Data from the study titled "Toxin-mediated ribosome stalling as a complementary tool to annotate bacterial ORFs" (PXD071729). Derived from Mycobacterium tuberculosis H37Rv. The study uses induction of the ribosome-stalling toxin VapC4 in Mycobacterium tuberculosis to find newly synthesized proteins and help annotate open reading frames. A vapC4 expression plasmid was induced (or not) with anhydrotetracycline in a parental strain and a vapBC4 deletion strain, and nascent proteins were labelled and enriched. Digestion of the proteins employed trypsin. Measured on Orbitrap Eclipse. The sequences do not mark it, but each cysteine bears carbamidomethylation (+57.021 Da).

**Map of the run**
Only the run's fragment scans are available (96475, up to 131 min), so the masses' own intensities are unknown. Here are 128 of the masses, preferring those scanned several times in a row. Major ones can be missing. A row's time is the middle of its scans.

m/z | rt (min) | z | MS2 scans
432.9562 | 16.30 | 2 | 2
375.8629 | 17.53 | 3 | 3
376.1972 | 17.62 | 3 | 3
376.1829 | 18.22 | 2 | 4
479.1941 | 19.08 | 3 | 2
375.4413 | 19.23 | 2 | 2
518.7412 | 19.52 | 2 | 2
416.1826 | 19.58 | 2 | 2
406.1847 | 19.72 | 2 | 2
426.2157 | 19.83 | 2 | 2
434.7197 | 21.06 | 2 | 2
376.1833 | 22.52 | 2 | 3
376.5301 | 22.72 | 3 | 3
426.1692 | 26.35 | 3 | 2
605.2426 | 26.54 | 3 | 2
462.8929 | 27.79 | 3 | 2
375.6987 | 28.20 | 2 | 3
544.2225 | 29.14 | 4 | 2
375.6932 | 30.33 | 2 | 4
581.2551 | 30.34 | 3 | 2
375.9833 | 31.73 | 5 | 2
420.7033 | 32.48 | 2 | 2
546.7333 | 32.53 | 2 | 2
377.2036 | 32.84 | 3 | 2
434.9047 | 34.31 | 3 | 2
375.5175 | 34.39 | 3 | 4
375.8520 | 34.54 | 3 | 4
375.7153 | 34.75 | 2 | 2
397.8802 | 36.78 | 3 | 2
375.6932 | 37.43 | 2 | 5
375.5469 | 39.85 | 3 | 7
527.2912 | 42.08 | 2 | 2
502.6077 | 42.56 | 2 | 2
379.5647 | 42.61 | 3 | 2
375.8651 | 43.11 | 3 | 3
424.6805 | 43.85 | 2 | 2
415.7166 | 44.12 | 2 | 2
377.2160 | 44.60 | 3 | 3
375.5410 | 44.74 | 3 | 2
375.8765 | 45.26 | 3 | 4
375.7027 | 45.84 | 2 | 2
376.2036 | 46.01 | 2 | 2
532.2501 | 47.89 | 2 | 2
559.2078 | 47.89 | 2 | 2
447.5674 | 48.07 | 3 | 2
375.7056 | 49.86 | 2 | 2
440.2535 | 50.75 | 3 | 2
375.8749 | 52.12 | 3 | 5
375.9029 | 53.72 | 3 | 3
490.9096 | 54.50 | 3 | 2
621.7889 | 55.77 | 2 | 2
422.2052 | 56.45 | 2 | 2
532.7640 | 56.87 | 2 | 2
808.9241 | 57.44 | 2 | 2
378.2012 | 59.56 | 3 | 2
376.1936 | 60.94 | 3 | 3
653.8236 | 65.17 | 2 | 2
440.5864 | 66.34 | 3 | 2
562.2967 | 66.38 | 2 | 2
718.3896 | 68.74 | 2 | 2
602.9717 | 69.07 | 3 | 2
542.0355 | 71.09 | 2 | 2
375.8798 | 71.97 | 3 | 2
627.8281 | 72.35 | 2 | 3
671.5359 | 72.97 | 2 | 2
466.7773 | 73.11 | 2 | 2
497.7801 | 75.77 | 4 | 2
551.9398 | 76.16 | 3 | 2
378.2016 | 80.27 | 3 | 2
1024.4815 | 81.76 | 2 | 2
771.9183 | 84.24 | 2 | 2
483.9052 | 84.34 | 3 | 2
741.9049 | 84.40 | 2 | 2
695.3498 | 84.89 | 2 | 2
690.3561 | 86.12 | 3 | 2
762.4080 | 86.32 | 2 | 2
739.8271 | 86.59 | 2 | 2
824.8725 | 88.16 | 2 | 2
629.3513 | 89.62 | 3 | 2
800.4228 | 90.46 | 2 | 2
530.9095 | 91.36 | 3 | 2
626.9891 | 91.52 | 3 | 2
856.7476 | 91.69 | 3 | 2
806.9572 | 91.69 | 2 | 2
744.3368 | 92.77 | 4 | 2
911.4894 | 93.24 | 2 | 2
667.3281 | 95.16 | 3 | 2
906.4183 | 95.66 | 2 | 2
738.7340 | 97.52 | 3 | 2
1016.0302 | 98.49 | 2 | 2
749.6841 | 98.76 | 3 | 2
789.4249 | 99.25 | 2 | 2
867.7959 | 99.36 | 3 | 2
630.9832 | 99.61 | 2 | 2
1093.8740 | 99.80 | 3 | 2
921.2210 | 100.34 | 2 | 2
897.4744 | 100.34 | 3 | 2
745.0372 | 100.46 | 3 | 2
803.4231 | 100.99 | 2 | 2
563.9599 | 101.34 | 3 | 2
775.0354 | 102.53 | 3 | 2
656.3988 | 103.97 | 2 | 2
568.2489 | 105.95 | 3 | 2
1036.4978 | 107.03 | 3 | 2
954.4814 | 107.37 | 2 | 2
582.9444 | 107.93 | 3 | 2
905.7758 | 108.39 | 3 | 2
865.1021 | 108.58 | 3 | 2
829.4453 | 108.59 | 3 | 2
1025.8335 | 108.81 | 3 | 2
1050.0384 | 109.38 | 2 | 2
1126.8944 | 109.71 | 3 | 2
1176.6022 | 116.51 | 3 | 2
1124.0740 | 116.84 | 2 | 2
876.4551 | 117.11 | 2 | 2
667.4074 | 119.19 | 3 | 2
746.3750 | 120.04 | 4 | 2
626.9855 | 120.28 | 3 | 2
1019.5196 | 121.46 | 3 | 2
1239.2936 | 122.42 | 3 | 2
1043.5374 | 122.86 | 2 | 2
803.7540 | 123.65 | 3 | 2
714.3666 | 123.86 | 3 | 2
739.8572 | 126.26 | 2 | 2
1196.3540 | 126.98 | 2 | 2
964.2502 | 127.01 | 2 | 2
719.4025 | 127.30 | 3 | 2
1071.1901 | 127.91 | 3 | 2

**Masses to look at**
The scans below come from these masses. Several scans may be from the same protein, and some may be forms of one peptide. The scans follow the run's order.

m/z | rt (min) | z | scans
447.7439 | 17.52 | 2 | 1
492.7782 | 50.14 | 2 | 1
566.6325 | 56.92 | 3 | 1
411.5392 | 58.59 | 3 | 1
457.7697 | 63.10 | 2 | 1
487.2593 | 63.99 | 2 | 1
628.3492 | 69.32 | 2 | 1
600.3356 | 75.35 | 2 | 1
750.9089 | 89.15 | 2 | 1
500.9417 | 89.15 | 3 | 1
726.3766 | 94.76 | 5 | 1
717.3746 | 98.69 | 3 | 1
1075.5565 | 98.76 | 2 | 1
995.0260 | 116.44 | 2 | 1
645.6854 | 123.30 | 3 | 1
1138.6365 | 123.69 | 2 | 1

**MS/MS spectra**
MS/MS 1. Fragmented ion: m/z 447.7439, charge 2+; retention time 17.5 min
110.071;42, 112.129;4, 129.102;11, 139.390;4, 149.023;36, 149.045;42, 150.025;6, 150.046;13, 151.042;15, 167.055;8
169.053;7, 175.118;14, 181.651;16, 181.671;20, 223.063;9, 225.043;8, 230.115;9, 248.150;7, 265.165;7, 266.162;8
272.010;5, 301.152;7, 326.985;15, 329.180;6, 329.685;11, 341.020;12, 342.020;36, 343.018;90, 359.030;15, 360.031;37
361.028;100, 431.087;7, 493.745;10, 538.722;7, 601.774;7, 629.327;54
Marked peaks: y5 629.327; imm H 110.071; y1 175.118; b2 266.162; b2-H2O 248.150
Matches:
* HKPELDR [60%]
From: Conserved protein (Rv1770, O06803), if the peptide is right

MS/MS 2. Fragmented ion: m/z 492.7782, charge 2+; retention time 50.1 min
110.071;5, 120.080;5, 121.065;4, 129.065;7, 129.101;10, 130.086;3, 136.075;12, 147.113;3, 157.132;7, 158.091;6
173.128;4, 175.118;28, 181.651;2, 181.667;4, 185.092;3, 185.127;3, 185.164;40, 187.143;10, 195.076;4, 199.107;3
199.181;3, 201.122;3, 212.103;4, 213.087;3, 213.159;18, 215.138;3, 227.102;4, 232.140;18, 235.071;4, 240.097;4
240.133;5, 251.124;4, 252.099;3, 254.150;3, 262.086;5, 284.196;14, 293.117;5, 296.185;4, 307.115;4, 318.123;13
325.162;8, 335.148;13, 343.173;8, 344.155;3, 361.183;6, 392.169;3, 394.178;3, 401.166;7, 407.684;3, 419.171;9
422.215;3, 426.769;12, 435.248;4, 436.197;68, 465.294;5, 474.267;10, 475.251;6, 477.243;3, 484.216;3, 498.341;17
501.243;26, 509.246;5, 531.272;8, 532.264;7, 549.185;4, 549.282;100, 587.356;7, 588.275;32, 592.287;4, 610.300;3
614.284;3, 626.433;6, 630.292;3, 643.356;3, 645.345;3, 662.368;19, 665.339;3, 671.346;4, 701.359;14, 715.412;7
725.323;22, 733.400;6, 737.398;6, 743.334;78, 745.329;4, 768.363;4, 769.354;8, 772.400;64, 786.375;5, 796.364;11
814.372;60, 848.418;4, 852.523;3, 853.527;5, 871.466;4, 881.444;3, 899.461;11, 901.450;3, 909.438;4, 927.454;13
Marked peaks: y8 772.400; a2 185.164; y6 588.275; y1 175.118; y5 501.243; y2 232.140; b2 213.159; b3 284.196; y7 701.359; y1-NH3 158.091; y9 871.466; y5(2+) 251.124; y5-NH3 484.216
Matches:
* LVALSPGDGR [99%]
From: Uncharacterized protein Rv2313c (Rv2313c, P9WLB7)
Probably mixed in: EGRPSTDAILTCR (3+, m/z 492.58): y2 335.148; b3 343.173; y3 436.197; y4 549.282; y5 662.368; y6 733.400; b7 743.334; b8 814.372; b9 927.454

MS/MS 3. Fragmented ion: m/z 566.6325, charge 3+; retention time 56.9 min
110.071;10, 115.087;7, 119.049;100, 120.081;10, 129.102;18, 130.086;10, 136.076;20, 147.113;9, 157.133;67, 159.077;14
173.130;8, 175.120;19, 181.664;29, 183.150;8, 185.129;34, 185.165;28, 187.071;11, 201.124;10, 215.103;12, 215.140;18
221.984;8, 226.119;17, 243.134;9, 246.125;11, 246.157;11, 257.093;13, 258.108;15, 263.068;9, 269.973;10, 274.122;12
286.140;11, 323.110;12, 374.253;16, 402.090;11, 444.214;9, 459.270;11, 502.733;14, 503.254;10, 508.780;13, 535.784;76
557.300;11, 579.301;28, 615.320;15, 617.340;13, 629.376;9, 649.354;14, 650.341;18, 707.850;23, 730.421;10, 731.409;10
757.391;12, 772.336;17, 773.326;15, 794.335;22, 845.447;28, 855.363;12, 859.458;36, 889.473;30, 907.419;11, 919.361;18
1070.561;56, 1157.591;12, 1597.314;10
Marked peaks: y9(2+) 535.784; a2 157.133; y9 1070.561; b2 185.129; y7 845.447; y10(2+) 579.301; y13(2+) 707.850; y12(2+) 650.341; y1-H2O 129.102; y3 374.253; int(DAA) 258.108; y5 617.340; y14(2+) 757.391; y10 1157.591; int(VDA) 286.140; y1-NH3 130.086; y6 730.421; y1 147.113
Matches:
* ALVDAASPQDIQDARK [99%]
From: Nucleotidyl transferase AbiEii/AbiGii toxin family protein (Rv0078A, L7N686)

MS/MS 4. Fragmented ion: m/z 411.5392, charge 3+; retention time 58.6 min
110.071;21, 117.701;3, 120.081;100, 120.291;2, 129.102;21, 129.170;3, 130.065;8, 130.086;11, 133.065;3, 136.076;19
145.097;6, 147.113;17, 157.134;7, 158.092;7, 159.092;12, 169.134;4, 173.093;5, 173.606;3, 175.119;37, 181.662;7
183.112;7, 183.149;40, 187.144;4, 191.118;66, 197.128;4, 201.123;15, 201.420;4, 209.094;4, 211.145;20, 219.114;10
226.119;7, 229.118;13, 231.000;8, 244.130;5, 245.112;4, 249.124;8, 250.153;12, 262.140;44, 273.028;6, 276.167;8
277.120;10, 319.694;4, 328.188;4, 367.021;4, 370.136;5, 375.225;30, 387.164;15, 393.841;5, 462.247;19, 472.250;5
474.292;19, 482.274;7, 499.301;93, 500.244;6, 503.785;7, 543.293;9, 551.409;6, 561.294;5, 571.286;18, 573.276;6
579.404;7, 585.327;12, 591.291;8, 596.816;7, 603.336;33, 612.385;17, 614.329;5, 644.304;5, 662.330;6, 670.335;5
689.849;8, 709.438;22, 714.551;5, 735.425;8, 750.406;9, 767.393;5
Marked peaks: y1 175.119; y3 462.247; b5 571.286; b3 387.164; imm W 159.092; a5 543.293; y4 591.291; y2 276.167; y1-NH3 158.092; y4-H2O 573.276; b4 500.244; y5 662.330; a4 472.250; b3-NH3 370.136
Matches:
* DRDLAAEWTR [90%]
From: Nucleotidyl transferase AbiEii/AbiGii toxin family protein (Rv0078A, L7N686)
Probably mixed in: AFEVLDK (2+, m/z 411.22): y1 147.113; b2 219.114; y2 262.140; y3 375.225; y4 474.292; y5 603.336; y6 750.406

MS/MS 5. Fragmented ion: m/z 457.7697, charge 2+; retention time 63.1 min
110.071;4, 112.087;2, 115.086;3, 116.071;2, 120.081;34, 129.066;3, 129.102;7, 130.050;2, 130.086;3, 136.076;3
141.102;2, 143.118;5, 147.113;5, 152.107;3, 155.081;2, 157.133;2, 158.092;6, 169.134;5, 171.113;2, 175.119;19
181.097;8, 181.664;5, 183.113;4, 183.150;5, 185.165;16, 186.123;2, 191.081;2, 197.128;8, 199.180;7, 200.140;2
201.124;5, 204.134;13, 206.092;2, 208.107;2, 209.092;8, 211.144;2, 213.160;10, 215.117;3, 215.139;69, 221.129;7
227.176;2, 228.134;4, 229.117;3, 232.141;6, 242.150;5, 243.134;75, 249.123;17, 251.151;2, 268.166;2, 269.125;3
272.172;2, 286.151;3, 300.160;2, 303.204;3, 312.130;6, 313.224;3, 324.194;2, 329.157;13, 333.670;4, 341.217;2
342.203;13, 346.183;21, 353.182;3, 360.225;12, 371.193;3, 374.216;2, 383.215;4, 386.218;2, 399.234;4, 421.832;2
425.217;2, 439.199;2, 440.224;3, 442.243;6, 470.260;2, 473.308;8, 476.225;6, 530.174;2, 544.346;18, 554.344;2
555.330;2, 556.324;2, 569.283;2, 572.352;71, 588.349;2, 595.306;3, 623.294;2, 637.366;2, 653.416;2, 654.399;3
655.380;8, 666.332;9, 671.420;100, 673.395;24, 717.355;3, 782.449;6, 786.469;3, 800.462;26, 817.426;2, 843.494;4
Marked peaks: y7 673.395; y6 544.346; y2 204.134; y4 360.225; y5 473.308; y7-H2O 655.380; y1-H2O 129.102; b3 242.150; y1 147.113; y9 843.494; b4-H2O 353.182; b4 371.193; y8 786.469; y3 303.204; y1-NH3 130.086; b2 129.066; y2-H2O 186.123
Matches:
* AGLEALGVGK [90%]
From: Uncharacterized protein Rv2313c (Rv2313c, P9WLB7)
Probably mixed in: LEVLINGR (2+, m/z 457.28): y1 175.119; y2 232.141; b2 243.134; b3 342.203; y3 346.183; y5 572.352; y6 671.420; y7 800.462

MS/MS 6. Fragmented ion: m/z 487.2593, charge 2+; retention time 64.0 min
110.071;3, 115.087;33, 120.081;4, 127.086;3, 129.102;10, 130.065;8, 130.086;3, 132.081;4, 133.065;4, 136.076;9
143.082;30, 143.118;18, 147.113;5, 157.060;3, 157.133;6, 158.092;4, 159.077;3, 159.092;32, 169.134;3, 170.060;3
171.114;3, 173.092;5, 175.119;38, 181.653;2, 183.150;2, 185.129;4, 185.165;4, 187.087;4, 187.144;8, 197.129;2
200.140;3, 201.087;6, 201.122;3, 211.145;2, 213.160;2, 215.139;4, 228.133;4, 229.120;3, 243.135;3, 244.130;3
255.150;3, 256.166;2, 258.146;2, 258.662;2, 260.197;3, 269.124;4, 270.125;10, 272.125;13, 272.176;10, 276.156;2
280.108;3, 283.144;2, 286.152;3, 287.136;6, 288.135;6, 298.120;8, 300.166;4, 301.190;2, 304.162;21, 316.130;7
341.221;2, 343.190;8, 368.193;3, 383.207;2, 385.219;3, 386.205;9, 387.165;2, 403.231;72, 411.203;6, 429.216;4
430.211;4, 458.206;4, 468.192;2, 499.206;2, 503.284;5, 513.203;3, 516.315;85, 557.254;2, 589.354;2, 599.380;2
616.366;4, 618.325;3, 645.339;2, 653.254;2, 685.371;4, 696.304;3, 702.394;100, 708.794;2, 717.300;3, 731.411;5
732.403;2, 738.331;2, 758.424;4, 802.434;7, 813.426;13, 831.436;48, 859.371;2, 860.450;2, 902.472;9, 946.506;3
Marked peaks: y5 702.394; y4 516.315; y3 403.231; y6 831.436; y1 175.119; a2 115.087; imm W 159.092; b2 143.082; y2 304.162; b3 272.125; y6-H2O 813.426; y7 902.472; y3-NH3 386.205; y5-NH3(2+) 343.190; int(EW-H2O) 298.120; int(EW) 316.130; int(EW-CO) 288.135; y2-NH3 287.136; int(AE) 201.087; int(EWI-H2O) 411.203; int(AE-CO) 173.092; y5-NH3 685.371; y1-NH3 158.092; int(IV-CO) 185.165; b4 458.206; int(EWI) 429.216; a4 430.211; int(VE) 229.120; a3 244.130; y2-H2O 286.152; int(VE-CO) 201.122; y3-H2O 385.219; int(AEW) 387.165; y4(2+) 258.662; int(IV) 213.160
Matches:
* AAEWIVER [99%]
From: Conserved protein (Rv1770, O06803)

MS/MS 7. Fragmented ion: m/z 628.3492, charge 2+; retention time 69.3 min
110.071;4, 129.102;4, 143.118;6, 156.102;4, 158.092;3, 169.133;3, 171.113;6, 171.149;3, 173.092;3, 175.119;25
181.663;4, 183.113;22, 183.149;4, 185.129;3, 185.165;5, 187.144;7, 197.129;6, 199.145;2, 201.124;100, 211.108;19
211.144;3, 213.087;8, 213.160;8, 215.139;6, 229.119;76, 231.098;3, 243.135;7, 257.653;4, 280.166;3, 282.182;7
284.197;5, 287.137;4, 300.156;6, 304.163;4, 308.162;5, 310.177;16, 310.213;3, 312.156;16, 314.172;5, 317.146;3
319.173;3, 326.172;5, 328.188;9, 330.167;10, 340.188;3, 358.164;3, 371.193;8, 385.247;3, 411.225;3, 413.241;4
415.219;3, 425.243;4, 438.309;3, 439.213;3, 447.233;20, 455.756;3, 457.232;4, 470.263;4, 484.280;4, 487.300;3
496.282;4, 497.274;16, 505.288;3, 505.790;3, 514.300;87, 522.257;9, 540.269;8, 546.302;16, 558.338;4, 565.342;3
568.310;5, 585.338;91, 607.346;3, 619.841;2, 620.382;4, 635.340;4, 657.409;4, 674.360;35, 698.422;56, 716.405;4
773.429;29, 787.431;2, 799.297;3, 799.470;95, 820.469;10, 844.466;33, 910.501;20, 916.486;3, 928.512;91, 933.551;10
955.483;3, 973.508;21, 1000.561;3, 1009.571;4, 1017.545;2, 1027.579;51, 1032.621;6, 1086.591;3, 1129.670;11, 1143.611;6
Marked peaks: a2 201.124; y7 799.470; y8 928.512; y5 585.338; y4 514.300; b2 229.119; y6 698.422; y9 1027.579; y1 175.119; y8-H2O 910.501; b2-H2O 211.108; b3-H2O 310.177; y4-NH3 497.274; int(VET-H2O) 312.156; int(VET) 330.167; b3 328.188; b5-H2O 540.269; int(ET-H2O) 213.087; int(IE) 243.135; int(LAP) 282.182; int(TL-CO) 187.144; int(TL) 215.139; int(TL-H2O) 197.129; y5-NH3 568.310; y9-H2O 1009.571; int(PI-CO) 183.149; y2 304.163; y2-NH3 287.137; b4 457.232; int(ET) 231.098; int(PI) 211.144; int(VV-CO) 171.149; y8-H2O(2+) 455.756; int(APIE) 411.225; y9-H2O(2+) iso1 505.790; y9-H2O(2+) 505.288; int(PIE) 340.188; int(LA) 185.129; y1-NH3 158.092; int(ETLA) 415.219; int(VV) 199.145; precursor-NH3(2+) 619.841
Matches:
* EVVETLAPIER [99%]
From: Conserved protein (Rv1770, O06803)

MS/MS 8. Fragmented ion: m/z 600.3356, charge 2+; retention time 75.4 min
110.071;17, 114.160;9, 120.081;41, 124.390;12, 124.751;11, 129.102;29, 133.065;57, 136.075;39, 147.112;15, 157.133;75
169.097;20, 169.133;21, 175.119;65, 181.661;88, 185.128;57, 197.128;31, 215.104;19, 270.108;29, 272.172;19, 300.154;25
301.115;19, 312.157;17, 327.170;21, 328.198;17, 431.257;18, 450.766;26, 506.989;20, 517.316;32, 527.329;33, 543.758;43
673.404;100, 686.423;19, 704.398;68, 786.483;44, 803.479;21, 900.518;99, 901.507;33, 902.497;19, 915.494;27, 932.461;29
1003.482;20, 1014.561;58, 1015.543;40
Marked peaks: y8 900.518; a2 157.133; y6 704.398; y1 175.119; b2 185.128; y9 1015.543; y8(2+) 450.766; b3 300.154; int(DPV) 312.157
Matches:
* ALDPVTSELVR [90%]
From: Uncharacterized protein Rv2313c (Rv2313c, P9WLB7)

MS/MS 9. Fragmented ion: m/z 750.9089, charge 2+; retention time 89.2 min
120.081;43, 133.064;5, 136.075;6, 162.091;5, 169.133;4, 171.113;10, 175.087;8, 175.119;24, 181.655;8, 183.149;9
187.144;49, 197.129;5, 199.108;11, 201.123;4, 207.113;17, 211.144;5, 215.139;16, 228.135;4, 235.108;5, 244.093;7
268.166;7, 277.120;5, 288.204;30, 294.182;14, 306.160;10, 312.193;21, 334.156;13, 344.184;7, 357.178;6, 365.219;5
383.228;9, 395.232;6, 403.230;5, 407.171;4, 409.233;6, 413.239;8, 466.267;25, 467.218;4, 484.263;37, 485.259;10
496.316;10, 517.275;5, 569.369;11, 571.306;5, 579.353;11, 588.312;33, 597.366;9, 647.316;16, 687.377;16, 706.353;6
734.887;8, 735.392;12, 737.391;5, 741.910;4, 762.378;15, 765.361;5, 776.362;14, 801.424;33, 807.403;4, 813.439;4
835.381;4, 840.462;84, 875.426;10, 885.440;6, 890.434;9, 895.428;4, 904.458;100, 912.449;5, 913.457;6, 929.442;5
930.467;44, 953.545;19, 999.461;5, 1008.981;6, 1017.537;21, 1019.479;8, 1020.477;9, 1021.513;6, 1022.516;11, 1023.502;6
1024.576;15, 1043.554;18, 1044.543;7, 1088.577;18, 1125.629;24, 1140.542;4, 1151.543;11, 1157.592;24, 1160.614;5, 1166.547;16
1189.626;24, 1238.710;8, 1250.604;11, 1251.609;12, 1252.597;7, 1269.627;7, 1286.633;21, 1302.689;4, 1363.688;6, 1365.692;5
Marked peaks: y8 904.458; y8-CH4SO 840.462; b5-H2O 466.267; y11-CH4SO 1125.629; y11 1189.626; y1 175.119; y9 1017.537; b3 312.193; y9-CH4SO 953.545; y10 1088.577; y10-CH4SO 1024.576; b3-H2O 294.182; b6-H2O 579.353; b2 199.108; a6 569.369; a2 171.113; int(PITAL) 496.316; int(PITA) 383.228; b6 597.366; b4 413.239; y12-CH4SO 1238.710; b4-H2O 395.232; y6 706.353; y12 1302.689; y7 807.403; precursor-H2O(2+) 741.910
Matches:
* TPITALPTELAAM[Oxidation]R [99%]
From: Conserved protein (Rv1770, O06803)
Probably mixed in: TLENLENVANDIR (2+, m/z 750.89): b2 215.139; y2 288.204; b3 344.184; y3 403.230; y4 517.275; b5 571.306; y5 588.312; y6 687.377; y7 801.424; b8 913.457; y8 930.467; y9 1043.554; y10 1157.592; y11 1286.633

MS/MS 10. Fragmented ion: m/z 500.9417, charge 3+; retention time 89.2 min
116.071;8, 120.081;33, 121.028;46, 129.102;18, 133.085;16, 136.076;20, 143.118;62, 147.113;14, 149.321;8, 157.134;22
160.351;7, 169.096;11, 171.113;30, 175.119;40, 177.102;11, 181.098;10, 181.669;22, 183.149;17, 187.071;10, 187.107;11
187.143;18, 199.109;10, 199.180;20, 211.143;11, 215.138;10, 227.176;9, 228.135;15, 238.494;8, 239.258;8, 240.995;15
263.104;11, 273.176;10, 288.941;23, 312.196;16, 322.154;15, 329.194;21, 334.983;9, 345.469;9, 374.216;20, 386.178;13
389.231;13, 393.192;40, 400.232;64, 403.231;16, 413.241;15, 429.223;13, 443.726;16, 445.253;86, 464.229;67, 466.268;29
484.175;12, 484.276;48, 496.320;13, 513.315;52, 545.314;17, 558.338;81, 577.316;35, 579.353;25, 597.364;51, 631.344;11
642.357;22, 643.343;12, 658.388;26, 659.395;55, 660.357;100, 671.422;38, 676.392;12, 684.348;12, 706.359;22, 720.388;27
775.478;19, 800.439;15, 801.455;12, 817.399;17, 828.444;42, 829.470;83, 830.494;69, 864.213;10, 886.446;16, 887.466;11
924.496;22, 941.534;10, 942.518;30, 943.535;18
The same neutral mass as scan 9, at another charge and at about the same time. Shared peaks include scan 9's b2, b3, b4, b6, y1 and y6.
Marked peaks: y4 464.229; y4-CH4SO 400.232; y5-CH4SO 513.315; b6 597.364; b5 484.276; y3 393.192; y1 175.119; y5 577.316; a2 171.113; b5-H2O 466.268; b6-H2O 579.353; y6-CH4SO 642.357; y6 706.359; b9 924.496; y3-CH4SO 329.194; y8-H2O 886.446; b3 312.196; y8-H2O(2+) 443.726; y2 322.154; b4 413.241; b7-H2O 676.392; y12-NH3(2+) 643.343; b2-H2O 181.098; b2 199.109
Matches:
* TPITALPTELAAM[Oxidation]R [99%]
From: Conserved protein (Rv1770, O06803)
Probably mixed in: RQLFDPALLAQAR (3+, m/z 500.29): y3 374.216; y4 445.253; y5 558.338; y6 671.422

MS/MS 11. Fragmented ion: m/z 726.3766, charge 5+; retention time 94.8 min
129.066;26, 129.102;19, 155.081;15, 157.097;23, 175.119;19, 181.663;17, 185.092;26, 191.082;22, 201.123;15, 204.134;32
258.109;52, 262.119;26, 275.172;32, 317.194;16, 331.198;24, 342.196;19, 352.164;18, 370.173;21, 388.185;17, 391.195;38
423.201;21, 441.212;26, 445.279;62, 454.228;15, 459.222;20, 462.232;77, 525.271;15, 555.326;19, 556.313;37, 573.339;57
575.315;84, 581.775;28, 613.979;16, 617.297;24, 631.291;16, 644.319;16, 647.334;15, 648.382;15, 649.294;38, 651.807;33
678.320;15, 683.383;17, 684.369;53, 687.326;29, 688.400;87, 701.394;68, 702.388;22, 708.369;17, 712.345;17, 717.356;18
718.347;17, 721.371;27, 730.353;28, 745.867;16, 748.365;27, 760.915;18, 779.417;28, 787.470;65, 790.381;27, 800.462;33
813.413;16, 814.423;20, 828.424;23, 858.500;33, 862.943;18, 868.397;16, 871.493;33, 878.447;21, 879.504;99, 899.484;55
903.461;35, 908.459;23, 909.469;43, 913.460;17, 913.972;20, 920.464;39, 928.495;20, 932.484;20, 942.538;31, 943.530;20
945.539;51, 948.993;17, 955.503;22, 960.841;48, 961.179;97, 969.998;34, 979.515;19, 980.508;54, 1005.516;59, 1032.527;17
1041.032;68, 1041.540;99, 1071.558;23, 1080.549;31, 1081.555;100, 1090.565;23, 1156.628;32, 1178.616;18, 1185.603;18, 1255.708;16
Marked peaks: none
Matches: unknown
Some peaks fit a peptide that may have been co-isolated: AGASTAWVPSPTAATLHALHYHQVDVAAVQQGLAGK (5+, m/z 725.58): b2 129.066; y2 204.134; y3 275.172; b5 388.185; y5 445.279; b6 459.222; y6 573.339; y7 701.394; y8 800.462; y9 871.493; y10 942.538; y12 1156.628; y13 1255.708

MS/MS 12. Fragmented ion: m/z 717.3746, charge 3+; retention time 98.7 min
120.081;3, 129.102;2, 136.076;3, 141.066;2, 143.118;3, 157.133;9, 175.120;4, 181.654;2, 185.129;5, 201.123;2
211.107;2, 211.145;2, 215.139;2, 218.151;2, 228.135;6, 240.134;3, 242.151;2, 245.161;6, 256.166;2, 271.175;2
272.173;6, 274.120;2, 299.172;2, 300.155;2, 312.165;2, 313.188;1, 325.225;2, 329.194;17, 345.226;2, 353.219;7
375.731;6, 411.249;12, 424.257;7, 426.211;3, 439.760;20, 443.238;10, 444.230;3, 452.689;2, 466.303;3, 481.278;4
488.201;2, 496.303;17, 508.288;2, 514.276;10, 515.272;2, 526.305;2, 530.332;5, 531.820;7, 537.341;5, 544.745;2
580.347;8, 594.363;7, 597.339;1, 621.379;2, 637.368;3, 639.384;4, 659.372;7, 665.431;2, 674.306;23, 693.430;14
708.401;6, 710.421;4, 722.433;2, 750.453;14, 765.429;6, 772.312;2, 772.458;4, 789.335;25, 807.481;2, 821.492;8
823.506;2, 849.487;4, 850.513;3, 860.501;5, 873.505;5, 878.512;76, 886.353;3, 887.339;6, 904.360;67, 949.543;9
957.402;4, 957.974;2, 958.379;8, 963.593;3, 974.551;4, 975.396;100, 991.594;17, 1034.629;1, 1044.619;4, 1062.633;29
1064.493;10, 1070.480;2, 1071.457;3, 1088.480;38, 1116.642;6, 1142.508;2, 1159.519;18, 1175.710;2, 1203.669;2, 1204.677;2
Marked peaks: y9 975.396; b11 878.512; y8 904.360; y10 1088.480; b13 1062.633; y7 789.335; y6 674.306; y11 1159.519; y3 329.194; b12 991.594; b8 693.430; b9 750.453; y4 443.238; y5 514.276; int(AL-CO) 157.133; b10 821.492; y9-NH3 958.379; b7 594.363; int(PAALA) 424.257; b4 353.219; int(AGV) 228.135; y2 272.173; y8-NH3 887.339; int(AL) 185.129; b6 537.341; b11-H2O 860.501; int(PAALAG) 481.278; y1 175.120; b13-H2O 1044.619; b5 466.303; a11 850.513; int(PAA) 240.134; y8-H2O 886.353; y4-NH3 426.211; y10-NH3 1071.457; y10(2+) 544.745; y10-H2O 1070.480; a4 325.225; b14 1175.710; y9(2+) 488.201; int(AAL) 256.166; int(LAG) 242.151; y3-NH3 312.165; int(IAD) 300.155; y7-NH3 772.312; int(GAGL) 299.172; b2 211.145; int(ALAG) 313.188
Matches:
* IPAALAGVGAGLAIADDCANGPR [95%]
From: Conserved protein (Rv1770, O06803)

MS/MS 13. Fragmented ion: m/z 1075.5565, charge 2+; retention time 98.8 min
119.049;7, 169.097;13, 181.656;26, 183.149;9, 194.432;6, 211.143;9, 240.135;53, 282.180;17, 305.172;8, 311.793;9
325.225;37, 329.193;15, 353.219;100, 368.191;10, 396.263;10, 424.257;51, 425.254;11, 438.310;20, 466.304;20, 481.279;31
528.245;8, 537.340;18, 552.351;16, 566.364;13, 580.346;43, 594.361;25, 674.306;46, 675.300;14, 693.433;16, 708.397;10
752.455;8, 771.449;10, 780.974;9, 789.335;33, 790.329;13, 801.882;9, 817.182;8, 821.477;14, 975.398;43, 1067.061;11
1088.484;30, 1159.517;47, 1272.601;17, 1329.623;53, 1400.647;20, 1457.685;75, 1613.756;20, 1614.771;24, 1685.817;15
Same neutral mass as scan 12, at another charge and at about the same time. The peaks in common include scan 12's b8, b10, y3, y6, y7, y9, y10 and y11.
Marked peaks: b4 353.219; y15 1457.685; int(PAA) 240.135; y13 1329.623; int(PAALA) 424.257; y11 1159.517; y6 674.306; y9 975.398; a4 325.225; y7 789.335; int(PAALAG) 481.279; y10 1088.484; b7 594.361; y17 iso1 1614.771; b5 466.304; y14 1400.647; a5 438.310; y17 1613.756; b6 537.340; y12 1272.601; b3 282.180; b8 693.433; y3 329.193; b10 821.477; int(PA) 169.097; a7 566.364; a2 183.149; b2 211.143
Matches:
* IPAALAGVGAGLAIADDCANGPR [99%]
From: Conserved protein (Rv1770, O06803)

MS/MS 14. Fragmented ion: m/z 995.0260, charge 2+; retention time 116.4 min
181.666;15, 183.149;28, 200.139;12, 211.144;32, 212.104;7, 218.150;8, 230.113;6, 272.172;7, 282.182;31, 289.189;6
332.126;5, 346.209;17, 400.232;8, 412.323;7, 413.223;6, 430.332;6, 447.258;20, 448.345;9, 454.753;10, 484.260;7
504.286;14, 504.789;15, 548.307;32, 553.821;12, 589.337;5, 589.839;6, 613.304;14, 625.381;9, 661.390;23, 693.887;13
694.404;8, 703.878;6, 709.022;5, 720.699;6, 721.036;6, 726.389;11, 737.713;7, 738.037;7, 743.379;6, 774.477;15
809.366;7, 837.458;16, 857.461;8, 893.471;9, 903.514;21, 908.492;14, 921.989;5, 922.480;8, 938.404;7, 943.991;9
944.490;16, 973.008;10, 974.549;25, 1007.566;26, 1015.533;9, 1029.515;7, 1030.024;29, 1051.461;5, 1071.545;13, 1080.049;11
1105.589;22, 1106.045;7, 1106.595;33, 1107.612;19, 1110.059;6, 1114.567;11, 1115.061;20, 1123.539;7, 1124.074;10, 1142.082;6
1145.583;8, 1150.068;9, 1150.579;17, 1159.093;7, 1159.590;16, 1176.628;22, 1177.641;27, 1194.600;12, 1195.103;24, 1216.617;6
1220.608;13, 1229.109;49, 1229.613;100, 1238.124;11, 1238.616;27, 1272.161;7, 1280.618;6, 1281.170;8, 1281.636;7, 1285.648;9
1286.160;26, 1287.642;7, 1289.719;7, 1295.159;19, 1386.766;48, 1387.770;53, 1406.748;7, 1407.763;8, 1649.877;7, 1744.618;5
Marked peaks: b2 211.144; a2 183.149; b9 974.549; b8 903.514; y8 1015.533; y11 1287.642; b5 589.337
Matches:
* LPQHLLNSAFDDRIHGR [90%]
From: Uncharacterized protein (ERS007657_00879, A0A654TZQ0)

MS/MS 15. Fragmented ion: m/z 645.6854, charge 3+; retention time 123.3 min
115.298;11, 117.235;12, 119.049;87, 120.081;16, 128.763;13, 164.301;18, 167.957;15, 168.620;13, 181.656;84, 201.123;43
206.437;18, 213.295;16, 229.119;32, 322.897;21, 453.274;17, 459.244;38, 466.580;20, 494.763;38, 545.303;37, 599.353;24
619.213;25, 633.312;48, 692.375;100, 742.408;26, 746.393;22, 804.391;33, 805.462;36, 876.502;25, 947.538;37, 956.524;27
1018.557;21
Marked peaks: y6 692.375; y9 947.538; y5 545.303; y7 805.462; b9 804.391; y8 876.502; y10 1018.557; imm F 120.081
Matches:
* M[Oxidation]IAGTVGSALAAALFADIAR [90%]
From: Conserved protein (Rv1770, O06803)

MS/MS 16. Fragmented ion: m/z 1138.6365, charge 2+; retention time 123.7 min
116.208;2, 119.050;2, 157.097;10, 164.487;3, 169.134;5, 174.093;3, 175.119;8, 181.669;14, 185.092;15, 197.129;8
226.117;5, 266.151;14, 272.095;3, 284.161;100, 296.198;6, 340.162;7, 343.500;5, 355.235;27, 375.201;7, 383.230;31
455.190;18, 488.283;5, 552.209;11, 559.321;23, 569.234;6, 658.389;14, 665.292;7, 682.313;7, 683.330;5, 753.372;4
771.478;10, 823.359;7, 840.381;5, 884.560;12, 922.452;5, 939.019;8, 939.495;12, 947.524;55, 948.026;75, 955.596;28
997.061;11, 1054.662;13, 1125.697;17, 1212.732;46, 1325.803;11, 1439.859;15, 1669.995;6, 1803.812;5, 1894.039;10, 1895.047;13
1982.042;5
Marked peaks: b3 284.161; y19(2+) iso1 948.026; y19(2+) 947.524; y12 1212.732; b4 383.230; y9 955.596; a4 355.235; y5 559.321; int(PGAND) 455.190; y11 1125.697; y14 1439.859; b2 185.092; b3-H2O 266.151; y6 658.389; y19 iso1 1895.047; y10 1054.662; y8 884.560; y20(2+) 997.061; y19 1894.039; y7 771.478; a2 157.097; int(PV) 197.129; y1 175.119; y19-NH3(2+) 939.019; int(PGAN) 340.162; y3 375.201; int(PVV) 296.198; int(PGANDN) 569.234; y4 488.283; int(PV-CO) 169.134; int(PGA) 226.117
Matches:
* SPVVPGANDNLSAVALLVALAER [99%]
From: Conserved protein (Rv1770, O06803)

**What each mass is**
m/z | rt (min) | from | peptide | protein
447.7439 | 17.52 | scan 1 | HKPELDR (uncertain) | Conserved protein (O06803), if the peptide is right
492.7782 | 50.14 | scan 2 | LVALSPGDGR | Rv2313c
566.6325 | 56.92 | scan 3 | ALVDAASPQDIQDARK | Nucleotidyl transferase AbiEii/AbiGii toxin family protein (L7N686)
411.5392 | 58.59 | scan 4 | DRDLAAEWTR | Nucleotidyl transferase AbiEii/AbiGii toxin family protein (L7N686)
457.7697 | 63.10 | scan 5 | AGLEALGVGK | Rv2313c
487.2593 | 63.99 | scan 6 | AAEWIVER | Conserved protein (O06803)
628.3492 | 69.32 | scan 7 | EVVETLAPIER | Conserved protein (O06803)
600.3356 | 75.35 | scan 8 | ALDPVTSELVR | Rv2313c
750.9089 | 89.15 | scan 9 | TPITALPTELAAM[Oxidation]R | Conserved protein (O06803)
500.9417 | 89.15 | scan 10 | TPITALPTELAAM[Oxidation]R | Conserved protein (O06803)
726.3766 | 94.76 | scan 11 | unassigned | -
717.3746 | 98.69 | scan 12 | IPAALAGVGAGLAIADDCANGPR | Conserved protein (O06803)
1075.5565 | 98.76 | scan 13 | IPAALAGVGAGLAIADDCANGPR | Conserved protein (O06803)
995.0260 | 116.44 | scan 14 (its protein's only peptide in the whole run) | LPQHLLNSAFDDRIHGR | Uncharacterized protein (A0A654TZQ0) (rests on one peptide)
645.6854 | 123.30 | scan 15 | M[Oxidation]IAGTVGSALAAALFADIAR | Conserved protein (O06803)
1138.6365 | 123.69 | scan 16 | SPVVPGANDNLSAVALLVALAER | Conserved protein (O06803)

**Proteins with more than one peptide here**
- Scans 2, 5 and 8: 3 peptides of Uncharacterized protein Rv2313c (Rv2313c, P9WLB7). These scans cover residues 14-23, 106-115 and 150-160 of its 284 residues.
- Scans 3 and 4: 2 peptides of Nucleotidyl transferase AbiEii/AbiGii toxin family protein (Rv0078A, L7N686). These scans cover residues 155-170 and 183-192 of its 197 residues.
- Scans 6, 7, 9, 10, 12, 13, 15 and 16: 6 peptides of Conserved protein (Rv1770, O06803). These scans cover residues 29-53, 63-70, 116-138 and 229-271 of its 428 residues. Scan 1 may belong here too.